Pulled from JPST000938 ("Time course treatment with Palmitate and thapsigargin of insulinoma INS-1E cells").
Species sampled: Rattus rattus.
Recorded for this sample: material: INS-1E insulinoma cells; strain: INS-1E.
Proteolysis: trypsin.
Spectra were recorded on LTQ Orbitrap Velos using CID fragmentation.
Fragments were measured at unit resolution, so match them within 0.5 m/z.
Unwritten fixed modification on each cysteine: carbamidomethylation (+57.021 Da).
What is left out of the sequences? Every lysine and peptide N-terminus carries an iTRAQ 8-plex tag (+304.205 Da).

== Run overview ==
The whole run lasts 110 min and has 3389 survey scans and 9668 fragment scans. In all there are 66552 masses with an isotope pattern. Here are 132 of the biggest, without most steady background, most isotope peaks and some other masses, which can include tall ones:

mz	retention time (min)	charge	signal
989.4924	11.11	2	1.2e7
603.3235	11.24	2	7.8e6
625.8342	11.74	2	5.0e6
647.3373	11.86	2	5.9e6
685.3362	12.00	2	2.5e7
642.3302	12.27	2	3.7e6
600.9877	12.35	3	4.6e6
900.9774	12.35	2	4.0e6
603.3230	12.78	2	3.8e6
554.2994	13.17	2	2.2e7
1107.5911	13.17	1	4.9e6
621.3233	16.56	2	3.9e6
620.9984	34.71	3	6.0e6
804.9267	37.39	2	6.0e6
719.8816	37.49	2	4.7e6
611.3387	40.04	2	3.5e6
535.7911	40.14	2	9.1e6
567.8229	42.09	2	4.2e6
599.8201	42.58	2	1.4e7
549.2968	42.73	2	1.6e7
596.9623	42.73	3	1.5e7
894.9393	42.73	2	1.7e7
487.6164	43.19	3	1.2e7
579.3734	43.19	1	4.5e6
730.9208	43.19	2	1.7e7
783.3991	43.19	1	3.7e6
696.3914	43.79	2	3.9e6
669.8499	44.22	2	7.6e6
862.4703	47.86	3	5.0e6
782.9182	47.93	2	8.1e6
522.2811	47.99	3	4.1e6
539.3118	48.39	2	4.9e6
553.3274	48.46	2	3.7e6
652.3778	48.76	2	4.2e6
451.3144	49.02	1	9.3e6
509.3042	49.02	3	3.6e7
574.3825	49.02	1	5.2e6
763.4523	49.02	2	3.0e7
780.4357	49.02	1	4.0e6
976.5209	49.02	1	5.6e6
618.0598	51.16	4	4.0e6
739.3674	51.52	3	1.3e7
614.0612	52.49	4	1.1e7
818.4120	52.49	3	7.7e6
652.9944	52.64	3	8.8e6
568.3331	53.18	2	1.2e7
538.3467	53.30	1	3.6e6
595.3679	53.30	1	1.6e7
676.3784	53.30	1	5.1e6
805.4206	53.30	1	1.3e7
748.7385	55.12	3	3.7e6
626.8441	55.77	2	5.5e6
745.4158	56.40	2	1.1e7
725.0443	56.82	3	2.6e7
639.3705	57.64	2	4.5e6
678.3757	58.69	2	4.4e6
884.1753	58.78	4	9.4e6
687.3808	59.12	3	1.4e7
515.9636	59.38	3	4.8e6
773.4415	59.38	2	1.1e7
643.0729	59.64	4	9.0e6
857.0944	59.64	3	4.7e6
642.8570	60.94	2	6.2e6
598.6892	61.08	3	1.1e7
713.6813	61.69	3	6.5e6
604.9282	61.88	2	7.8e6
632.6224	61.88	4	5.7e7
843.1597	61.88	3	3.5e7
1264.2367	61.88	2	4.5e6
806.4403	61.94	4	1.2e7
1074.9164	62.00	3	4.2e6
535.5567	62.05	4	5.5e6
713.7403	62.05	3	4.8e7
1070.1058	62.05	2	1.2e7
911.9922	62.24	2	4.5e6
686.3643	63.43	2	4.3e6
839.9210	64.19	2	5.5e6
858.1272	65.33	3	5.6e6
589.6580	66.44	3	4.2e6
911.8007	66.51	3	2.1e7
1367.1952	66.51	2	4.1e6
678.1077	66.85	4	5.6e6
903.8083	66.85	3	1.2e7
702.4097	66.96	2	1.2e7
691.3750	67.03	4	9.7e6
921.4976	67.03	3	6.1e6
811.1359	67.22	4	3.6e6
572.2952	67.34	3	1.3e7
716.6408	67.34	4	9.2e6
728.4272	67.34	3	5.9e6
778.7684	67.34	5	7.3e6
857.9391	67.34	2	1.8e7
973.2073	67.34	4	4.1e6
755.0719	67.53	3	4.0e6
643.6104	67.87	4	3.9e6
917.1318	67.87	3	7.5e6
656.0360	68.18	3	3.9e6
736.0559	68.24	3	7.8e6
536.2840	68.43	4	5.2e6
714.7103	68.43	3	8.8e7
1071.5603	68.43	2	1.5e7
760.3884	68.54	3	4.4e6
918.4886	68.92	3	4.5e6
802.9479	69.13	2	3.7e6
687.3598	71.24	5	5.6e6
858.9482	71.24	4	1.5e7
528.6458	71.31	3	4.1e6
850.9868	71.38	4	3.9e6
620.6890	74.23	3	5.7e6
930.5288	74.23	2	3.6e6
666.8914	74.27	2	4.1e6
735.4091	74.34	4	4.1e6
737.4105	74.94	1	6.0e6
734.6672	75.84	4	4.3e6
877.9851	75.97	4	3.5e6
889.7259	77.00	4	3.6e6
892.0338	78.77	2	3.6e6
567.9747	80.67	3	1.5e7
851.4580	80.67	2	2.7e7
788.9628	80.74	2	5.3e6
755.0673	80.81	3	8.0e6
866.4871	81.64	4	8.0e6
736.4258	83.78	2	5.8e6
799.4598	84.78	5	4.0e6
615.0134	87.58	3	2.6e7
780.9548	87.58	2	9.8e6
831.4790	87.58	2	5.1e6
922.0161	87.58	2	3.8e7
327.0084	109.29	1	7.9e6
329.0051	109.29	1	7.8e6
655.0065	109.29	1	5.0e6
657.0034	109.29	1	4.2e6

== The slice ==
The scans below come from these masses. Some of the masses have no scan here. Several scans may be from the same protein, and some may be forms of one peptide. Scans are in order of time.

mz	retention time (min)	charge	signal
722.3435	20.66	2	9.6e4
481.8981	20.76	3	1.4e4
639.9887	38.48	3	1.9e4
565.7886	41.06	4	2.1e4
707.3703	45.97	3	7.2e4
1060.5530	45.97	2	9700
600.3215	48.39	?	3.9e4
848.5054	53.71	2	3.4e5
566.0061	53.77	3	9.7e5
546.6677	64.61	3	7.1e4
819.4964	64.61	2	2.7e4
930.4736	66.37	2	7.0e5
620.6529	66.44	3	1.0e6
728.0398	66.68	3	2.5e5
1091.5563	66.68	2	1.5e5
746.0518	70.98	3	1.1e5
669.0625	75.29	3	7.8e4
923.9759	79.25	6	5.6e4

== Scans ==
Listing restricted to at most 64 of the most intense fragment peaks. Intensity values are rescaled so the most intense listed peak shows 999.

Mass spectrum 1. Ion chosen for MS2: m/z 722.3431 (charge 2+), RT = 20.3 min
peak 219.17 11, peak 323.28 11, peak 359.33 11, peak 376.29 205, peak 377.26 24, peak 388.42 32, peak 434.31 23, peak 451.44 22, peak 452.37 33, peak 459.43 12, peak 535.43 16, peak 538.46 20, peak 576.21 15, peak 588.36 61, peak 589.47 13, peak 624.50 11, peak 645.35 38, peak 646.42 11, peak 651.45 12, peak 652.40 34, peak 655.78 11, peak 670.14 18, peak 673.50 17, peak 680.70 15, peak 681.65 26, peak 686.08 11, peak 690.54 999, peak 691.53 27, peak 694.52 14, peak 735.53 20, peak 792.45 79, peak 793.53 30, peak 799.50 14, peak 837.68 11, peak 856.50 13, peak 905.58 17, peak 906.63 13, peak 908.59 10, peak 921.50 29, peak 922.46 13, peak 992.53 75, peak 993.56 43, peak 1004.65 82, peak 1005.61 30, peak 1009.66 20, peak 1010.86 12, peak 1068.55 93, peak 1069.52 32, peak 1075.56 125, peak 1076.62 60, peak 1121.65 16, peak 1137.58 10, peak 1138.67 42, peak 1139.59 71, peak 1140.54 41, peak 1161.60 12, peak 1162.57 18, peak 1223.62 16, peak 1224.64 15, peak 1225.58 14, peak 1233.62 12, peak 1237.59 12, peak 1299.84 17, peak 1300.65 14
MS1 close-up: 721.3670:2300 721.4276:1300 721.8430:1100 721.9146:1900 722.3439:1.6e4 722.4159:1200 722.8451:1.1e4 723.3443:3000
Fragment ions: y4 (376.29), b7 (1068.55), y8 (792.45), y10 (992.53), y6 (588.36), y10 iso1 (993.56), y7 (645.35), b3 (652.40), b1 (452.37), b7 iso1 (1069.52), y8 iso1 (793.53), y9 (921.50), y4 iso1 (377.26), y6 iso1 (589.47), y9 iso1 (922.46), y7 iso1 (646.42)
Hits:
  M(ox)AEFGPDSGGR: 0.99

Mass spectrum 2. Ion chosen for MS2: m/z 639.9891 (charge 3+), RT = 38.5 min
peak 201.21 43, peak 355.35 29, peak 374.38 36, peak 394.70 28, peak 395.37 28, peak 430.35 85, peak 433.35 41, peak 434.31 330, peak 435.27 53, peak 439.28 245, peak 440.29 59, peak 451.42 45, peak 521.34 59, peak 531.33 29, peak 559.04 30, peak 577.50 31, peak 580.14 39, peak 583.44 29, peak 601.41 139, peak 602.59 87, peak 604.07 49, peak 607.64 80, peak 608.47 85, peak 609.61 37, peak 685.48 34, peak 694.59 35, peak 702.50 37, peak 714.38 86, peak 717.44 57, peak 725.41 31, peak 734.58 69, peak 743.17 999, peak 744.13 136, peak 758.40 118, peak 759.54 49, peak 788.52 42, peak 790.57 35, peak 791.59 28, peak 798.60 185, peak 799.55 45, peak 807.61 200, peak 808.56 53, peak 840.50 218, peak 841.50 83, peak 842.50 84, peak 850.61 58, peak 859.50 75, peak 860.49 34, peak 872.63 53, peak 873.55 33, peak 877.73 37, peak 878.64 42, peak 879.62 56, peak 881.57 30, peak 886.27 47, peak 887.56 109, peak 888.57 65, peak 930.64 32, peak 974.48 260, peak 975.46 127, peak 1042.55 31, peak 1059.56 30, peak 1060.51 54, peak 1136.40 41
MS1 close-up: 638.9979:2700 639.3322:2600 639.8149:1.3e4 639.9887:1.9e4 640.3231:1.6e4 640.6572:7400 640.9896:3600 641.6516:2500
Fragment ions: y15++ (743.17), b1 (434.31), y12++ (601.41), y6-NH3 (714.38), y8++ (430.35), y8-NH3 or b6-NH3 (842.50), b4 (717.44), b1 iso1 (435.27), b15++ (872.63), b5 (788.52), b7 (930.64)
Hits:
  EPGEAAAEGAAEEARR: 0.99

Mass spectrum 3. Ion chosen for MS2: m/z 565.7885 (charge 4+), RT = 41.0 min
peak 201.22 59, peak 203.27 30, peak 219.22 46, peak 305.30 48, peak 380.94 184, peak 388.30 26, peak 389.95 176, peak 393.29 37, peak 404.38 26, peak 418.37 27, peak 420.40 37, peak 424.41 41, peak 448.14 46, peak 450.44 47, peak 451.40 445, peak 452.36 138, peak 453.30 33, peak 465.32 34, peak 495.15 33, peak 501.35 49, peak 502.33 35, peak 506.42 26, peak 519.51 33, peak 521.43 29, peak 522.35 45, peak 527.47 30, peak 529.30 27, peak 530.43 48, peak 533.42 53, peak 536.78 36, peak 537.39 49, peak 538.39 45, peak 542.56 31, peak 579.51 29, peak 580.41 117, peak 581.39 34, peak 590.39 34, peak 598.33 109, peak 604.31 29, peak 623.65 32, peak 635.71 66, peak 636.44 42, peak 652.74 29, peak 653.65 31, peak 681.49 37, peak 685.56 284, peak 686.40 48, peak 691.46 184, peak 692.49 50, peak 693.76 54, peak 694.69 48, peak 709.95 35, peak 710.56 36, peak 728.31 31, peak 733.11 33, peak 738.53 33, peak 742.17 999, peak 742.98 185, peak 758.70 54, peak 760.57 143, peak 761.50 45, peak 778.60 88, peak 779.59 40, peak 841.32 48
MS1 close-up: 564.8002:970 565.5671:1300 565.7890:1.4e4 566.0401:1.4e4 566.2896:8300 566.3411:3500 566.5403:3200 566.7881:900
Fragment ions: b9++ (742.17), y1 (451.40), b8++ (685.56), y4++ (389.95), y4-H2O (760.57), y1 iso1 (452.36), y2 or b2 (580.41), y4 (778.60), y4 iso1 (779.59), y3 (681.49), b1 (465.32)
Hits:
  CDM(ox)EEERVIPTEK: 0.98

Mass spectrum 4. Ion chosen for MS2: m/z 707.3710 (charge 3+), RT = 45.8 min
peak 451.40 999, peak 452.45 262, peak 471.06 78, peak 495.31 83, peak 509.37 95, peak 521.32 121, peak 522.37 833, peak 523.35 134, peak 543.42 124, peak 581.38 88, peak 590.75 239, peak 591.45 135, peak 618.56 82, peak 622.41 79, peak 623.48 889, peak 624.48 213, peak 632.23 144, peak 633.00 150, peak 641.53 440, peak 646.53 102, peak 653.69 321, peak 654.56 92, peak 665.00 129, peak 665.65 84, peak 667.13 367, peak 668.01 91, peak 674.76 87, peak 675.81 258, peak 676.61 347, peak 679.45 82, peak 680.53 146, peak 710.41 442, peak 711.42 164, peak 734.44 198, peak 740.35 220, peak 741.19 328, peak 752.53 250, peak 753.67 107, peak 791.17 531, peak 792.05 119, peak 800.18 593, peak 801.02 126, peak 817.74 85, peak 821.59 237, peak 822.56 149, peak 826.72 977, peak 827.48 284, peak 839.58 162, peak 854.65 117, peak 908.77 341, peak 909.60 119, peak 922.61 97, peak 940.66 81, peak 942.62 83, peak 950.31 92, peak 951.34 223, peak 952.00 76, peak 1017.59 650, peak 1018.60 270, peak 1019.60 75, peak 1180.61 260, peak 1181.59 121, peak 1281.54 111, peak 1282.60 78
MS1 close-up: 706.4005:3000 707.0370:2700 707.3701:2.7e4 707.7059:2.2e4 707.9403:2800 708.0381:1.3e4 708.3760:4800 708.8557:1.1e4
Fragment ions: y1 (451.40), y3 (623.48), y2 (522.37), b6 (1017.59), b11++ (800.18), b11-H2O++ (791.17), b3 (710.41), b8++ (641.53), b6 iso1 (1018.60), y1 iso1 (452.45), b7 (1180.61), y4 (752.53), y3 iso1 (624.48), b3 iso1 (711.42), y5 (839.58), y2 iso1 (523.35), b7 iso1 (1181.59), y4 iso1 (753.67), y6-H2O (922.61), b6++ (509.37), b2 (581.38), y6 (940.66), y6++ (471.06)
Hits:
  M(ox)EEPPIYTSETAK: 0.99

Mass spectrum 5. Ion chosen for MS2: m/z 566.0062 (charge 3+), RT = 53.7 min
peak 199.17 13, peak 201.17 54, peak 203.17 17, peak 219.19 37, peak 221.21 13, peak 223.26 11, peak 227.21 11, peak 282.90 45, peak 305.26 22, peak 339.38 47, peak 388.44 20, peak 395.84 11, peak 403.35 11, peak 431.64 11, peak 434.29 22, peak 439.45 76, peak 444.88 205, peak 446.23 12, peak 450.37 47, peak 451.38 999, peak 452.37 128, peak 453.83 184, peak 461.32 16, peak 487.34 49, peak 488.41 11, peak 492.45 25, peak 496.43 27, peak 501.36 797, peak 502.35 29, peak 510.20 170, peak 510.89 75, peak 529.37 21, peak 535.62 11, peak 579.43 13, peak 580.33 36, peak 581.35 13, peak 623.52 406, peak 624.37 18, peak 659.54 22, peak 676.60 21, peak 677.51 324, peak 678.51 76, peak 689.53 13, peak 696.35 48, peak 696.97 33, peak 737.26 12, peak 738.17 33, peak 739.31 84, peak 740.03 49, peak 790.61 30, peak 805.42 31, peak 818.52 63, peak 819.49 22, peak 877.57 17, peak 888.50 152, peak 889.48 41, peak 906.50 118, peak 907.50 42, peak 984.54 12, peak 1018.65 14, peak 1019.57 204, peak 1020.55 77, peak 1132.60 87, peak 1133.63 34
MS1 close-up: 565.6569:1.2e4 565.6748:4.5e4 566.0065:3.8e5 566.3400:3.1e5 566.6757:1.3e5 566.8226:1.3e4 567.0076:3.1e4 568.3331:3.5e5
Fragment ions: y1 (451.38), b6-H2O++ or y6-H2O++ (501.36), b8++ (623.52), y3 (677.51), b5-H2O++ (444.88), b6 (1019.57), b5++ (453.83), b6++ or y6++ (510.20), b5-H2O (888.50), y1 iso1 (452.37), b5 (906.50), b7 (1132.60), b6 iso1 (1020.55), y3 iso1 (678.51), y2++ (282.90), b5 iso1 (907.50), b7 iso1 (1133.63), b4 (805.42), y4 (790.61), y3-H2O (659.54)
Hits:
  EQDQTLLLK: 0.99

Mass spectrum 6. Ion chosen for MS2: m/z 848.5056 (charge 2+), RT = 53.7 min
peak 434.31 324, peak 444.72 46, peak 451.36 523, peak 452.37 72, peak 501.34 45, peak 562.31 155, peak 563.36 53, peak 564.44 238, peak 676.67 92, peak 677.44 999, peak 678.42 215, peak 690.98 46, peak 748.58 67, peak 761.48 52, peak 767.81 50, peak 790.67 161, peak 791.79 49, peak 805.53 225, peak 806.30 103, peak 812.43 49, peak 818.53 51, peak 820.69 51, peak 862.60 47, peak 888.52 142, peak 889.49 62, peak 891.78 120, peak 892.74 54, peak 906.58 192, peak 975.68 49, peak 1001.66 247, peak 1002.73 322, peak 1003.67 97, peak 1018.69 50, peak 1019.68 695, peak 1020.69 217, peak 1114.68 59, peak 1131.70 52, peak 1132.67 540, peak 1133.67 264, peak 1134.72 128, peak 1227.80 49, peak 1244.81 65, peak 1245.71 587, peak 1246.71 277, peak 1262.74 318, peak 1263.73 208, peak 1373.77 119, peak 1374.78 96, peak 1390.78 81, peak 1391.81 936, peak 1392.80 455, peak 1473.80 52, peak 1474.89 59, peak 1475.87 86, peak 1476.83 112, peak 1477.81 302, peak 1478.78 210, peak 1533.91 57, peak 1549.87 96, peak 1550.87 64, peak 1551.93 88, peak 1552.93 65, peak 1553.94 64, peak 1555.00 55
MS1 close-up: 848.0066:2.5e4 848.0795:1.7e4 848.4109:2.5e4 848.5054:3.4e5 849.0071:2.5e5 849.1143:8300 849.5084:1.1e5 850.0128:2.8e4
Same neutral mass as scan 5, in a different charge state and at about the same time. The peaks in common include that scan's b4, b5, b7, y1 and y4.
Fragment ions: y3 or b3 (677.44), y6 (1019.68), b8 (1245.71), b7 (1132.67), y1 (451.36), b1 (434.31), y6-NH3 (1002.73), y8 (1262.74), b8 iso1 (1246.71), b7 iso1 (1133.67), y6-H2O or b6-H2O (1001.66), y2 (564.44), b4 (805.53), y6 iso1 (1020.69), y8 iso1 (1263.73), b5 (906.58), y4 (790.67), b2 (562.31), b5-H2O (888.52), y7 (1134.72), y5 (891.78), y6-NH3 iso1 (1003.67), y1 iso1 (452.37), y8-H2O (1244.81), b7-H2O (1114.68), y5 iso1 (892.74), b2 iso1 (563.36), y4 iso1 (791.79), b8-H2O (1227.80)
Hits:
  EQDQTLLLK: 0.99

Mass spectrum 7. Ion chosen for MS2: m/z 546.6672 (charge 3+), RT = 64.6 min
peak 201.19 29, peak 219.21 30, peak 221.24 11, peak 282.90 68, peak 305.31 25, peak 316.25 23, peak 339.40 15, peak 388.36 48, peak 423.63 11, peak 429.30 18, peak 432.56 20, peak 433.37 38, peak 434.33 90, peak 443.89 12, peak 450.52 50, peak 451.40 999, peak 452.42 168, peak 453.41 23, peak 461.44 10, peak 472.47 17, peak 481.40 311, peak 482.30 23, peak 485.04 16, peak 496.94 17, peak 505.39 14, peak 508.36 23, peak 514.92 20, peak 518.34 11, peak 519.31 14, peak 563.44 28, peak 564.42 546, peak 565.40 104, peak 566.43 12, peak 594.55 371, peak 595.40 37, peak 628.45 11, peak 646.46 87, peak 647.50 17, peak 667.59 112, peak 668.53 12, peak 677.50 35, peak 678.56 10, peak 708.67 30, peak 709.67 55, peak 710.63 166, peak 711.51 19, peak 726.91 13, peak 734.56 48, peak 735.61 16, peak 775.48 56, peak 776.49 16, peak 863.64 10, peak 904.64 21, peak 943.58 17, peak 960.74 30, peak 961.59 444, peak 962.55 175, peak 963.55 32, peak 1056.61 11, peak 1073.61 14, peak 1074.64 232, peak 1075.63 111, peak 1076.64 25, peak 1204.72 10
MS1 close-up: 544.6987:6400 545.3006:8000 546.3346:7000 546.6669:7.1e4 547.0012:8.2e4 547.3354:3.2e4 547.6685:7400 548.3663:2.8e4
Fragment ions: y1 (451.40), y2 (564.42), b6 (961.59), b8++ (594.55), b6++ (481.40), b7 (1074.64), b6 iso1 (962.55), y1 iso1 (452.42), b7 iso1 (1075.63), y2 iso1 (565.40), b1 (434.33), b3 (646.46), y2++ (282.90), b4 (775.48), y4 (734.56), b4++ (388.36), y1-H2O (433.37), y3 (677.50), b5 (904.64), y5++ (432.56), b3 iso1 (647.50), b4 iso1 (776.49), y4 iso1 (735.61), y3 iso1 (678.56), y5 (863.64)
Hits:
  EVLEEGLLK: 0.99

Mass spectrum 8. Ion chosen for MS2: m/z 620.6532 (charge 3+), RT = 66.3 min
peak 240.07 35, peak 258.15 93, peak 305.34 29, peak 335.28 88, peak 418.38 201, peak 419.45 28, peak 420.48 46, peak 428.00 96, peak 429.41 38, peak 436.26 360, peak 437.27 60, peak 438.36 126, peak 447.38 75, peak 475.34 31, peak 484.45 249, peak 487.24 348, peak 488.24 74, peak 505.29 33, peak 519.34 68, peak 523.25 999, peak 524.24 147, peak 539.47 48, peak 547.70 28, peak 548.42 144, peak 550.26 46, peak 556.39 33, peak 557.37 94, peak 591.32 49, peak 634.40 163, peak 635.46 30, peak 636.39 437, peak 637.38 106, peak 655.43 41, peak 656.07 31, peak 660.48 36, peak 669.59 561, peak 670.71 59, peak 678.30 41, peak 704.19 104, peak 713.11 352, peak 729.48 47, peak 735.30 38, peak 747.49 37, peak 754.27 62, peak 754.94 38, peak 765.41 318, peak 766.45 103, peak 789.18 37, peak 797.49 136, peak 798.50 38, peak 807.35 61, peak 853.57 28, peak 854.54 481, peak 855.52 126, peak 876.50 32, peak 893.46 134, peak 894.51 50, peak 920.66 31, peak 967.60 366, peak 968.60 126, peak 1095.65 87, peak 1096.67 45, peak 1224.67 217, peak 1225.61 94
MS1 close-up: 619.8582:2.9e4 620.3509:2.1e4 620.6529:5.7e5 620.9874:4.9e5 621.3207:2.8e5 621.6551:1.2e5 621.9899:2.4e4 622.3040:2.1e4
Fragment ions: y4 (523.25), b9++ (669.59), b5 (854.54), y5 (636.39), b6 (967.60), y3 (436.26), b10++ (713.11), y6 (765.41), b6++ (484.45), b8 (1224.67), b1 (418.38), b3 (634.40), y4 iso1 (524.24), b7++ (548.42), b4 (797.49), y7 (893.46), y7-H2O++ (438.36), b6 iso1 (968.60), b5 iso1 (855.52), y5 iso1 (637.38), b10-H2O++ (704.19), y6 iso1 (766.45), b5++ (428.00), b8 iso1 (1225.61), y2 (335.28), b7 (1095.65), y7++ (447.38), b2 (519.34), y3 iso1 (437.27), y7 iso1 (894.51), b7-H2O++ (539.47), b7 iso1 (1096.67), b4 iso1 (798.50), b9-H2O++ (660.48), y4-H2O (505.29), b6-H2O++ (475.34), b3 iso1 (635.46), b1 iso1 (419.45)
Hits:
  LTDYGLQEISTCR: 0.99

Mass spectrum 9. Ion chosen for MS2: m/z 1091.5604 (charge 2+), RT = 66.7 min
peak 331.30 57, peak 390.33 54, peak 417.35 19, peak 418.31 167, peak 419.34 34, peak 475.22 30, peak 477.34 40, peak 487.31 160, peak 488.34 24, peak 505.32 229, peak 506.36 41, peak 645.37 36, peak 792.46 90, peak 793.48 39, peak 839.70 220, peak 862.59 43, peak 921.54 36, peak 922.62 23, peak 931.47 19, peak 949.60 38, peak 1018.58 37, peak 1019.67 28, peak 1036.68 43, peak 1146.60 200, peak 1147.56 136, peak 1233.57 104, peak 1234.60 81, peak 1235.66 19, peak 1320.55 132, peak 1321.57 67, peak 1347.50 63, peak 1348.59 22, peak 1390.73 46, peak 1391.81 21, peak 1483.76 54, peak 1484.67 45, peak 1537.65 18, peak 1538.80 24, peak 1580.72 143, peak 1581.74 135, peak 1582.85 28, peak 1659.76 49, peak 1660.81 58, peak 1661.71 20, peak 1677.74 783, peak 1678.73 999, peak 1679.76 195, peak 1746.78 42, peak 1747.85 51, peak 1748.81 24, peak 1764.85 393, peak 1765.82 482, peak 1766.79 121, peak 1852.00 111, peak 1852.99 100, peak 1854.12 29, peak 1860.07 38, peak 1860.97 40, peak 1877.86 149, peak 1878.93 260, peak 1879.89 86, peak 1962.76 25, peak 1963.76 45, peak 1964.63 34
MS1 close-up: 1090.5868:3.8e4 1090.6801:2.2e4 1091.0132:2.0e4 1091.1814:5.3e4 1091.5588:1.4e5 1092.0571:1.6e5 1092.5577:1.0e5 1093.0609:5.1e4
Fragment ions: y15 iso1 (1678.73), y15 (1677.74), y16 iso1 (1765.82), y16 (1764.85), b2 (505.32), y15++ (839.70), y10 (1146.60), b1 (418.31), b2-H2O (487.31), y14 (1580.72), y10 iso1 (1147.56), y14 iso1 (1581.74), y12 (1320.55), b14 (1852.00), y11 (1233.57), b14 iso1 (1852.99), y7 (792.46), y11 iso1 (1234.60), y12 iso1 (1321.57), y15-NH3 (1660.81), y3 (331.30), y13 (1483.76), a1 (390.33), y16-NH3 (1747.85), y15-H2O (1659.76), b10 (1390.73), y13 iso1 (1484.67), b7 (1036.68), b5 (862.59), y16-H2O (1746.78), b2 iso1 (506.36), a2 (477.34), y7 iso1 (793.48), b6 (949.60), b7-H2O (1018.58), y6 (645.37), b1 iso1 (419.34), b7-H2O iso1 (1019.67), y16-NH3 iso1 (1748.81), b10 iso1 (1391.81), y15-NH3 iso1 (1661.71), b6-H2O (931.47), b11 (1537.65)
Hits:
  LSPPYSSPQEFAQDVGR: 0.99

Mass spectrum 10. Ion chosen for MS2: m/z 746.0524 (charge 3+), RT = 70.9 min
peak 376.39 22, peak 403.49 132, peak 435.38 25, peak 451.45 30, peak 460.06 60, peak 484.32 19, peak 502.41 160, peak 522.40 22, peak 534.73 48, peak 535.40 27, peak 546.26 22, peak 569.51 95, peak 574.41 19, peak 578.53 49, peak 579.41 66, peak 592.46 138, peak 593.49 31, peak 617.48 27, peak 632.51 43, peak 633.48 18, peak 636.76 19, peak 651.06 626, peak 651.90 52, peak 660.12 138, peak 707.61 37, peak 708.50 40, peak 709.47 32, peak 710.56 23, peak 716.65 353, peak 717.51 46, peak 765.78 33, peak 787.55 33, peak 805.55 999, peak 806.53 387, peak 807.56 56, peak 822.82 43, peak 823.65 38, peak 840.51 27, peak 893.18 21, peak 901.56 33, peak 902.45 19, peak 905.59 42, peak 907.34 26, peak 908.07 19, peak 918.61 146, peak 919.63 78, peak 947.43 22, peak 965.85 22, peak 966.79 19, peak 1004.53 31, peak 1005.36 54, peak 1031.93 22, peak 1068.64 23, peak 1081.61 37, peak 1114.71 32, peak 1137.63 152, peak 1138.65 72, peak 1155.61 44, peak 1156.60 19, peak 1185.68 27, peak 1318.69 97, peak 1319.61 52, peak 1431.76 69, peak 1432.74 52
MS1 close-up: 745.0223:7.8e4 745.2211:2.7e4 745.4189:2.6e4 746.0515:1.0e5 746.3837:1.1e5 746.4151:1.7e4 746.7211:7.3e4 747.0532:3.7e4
Fragment ions: y7 (805.55), b9-H2O++ (651.06), y7 iso1 (806.53), b10++ (716.65), b8-H2O (1137.63), y8 (918.61), b9++ (660.12), b3 (592.46), y7++ (403.49), b9 (1318.69), b8-H2O++ (569.51), y8 iso1 (919.63), b8-H2O iso1 (1138.65), b10 (1431.76), y5 (579.41), y8++ (460.06), b9 iso1 (1319.61), b10 iso1 (1432.74), b8++ (578.53), b8 (1155.61), b6 (905.59), y6 (708.50), y9 (1081.61), y7-H2O (787.55), b3 iso1 (593.49), y3 (435.38), b7 (1068.64), y4 (522.40), b8 iso1 (1156.60)
Hits:
  TSVPTDYSYLPEGSFIR: 0.99

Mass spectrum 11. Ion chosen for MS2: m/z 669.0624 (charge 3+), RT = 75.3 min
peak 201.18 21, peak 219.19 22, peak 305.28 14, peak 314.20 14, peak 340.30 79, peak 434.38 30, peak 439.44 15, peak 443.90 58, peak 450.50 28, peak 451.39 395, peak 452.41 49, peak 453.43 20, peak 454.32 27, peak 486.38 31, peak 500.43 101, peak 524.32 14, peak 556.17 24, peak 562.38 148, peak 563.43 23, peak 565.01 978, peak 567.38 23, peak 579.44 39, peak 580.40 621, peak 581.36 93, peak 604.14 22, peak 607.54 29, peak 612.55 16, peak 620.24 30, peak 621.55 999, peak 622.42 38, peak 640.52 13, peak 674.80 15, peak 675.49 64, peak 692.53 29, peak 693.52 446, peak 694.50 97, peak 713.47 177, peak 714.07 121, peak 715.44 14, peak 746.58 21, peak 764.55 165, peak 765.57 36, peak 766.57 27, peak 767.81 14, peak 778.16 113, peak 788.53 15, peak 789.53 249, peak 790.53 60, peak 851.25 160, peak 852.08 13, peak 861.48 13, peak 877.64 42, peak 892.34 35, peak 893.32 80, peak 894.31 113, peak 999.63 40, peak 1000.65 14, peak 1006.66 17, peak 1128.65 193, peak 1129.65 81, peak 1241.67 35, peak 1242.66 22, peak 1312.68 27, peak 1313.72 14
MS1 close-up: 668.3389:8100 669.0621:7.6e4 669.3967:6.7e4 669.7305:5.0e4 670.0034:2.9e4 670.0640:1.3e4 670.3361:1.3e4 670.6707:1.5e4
Fragment ions: b8++ (621.55), b7++ (565.01), y2 (580.40), y3 (693.52), y1 (451.39), b4 (789.53), b7 (1128.65), b10++ or y10-H2O++ (713.47), y4 (764.55), b2 (562.38), b11++ (778.16), b6++ (500.43), y3 iso1 (694.50), y2 iso1 (581.36), b7 iso1 (1129.65), b4 iso1 (790.53), y1 iso1 (452.41), y5 (877.64), b6 (999.63), y4 iso1 (765.57), b8 (1241.67), b9 (1312.68), b8 iso1 (1242.66), y4-H2O (746.58), y6 (1006.66), b9 iso1 (1313.72), b6 iso1 (1000.65)
Hits:
  EQINPLEIALEK: 0.99

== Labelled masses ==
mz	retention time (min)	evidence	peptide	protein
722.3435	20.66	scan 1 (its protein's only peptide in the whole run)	M(ox)AEFGPDSGGR	Yeats4 (rests on one peptide)
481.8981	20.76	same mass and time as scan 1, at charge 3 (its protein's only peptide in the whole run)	M(ox)AEFGPDSGGR	Yeats4 (rests on one peptide)
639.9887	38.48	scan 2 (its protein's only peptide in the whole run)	EPGEAAAEGAAEEARR	Acbd3 (rests on one peptide)
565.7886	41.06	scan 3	CDM(ox)EEERVIPTEK	Rab3b
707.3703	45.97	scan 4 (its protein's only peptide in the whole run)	M(ox)EEPPIYTSETAK	Cfap36 (rests on one peptide)
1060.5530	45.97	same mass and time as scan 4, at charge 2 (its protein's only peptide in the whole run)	M(ox)EEPPIYTSETAK	Cfap36 (rests on one peptide)
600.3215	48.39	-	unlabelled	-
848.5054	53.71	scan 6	EQDQTLLLK	Clasp1
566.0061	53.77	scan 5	EQDQTLLLK	Clasp1
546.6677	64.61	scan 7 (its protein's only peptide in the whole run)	EVLEEGLLK	Mybbp1a (rests on one peptide)
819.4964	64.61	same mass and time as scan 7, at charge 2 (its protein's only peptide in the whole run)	EVLEEGLLK	Mybbp1a (rests on one peptide)
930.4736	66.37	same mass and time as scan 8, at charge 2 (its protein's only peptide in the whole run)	LTDYGLQEISTCR	Stambp (rests on one peptide)
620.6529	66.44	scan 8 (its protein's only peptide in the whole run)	LTDYGLQEISTCR	Stambp (rests on one peptide)
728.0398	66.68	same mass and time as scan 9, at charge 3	LSPPYSSPQEFAQDVGR	Trim28
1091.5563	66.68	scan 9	LSPPYSSPQEFAQDVGR	Trim28
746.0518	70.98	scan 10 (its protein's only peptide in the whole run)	TSVPTDYSYLPEGSFIR	Focad (rests on one peptide)
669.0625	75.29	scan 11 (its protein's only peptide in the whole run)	EQINPLEIALEK	Rad50 (rests on one peptide)
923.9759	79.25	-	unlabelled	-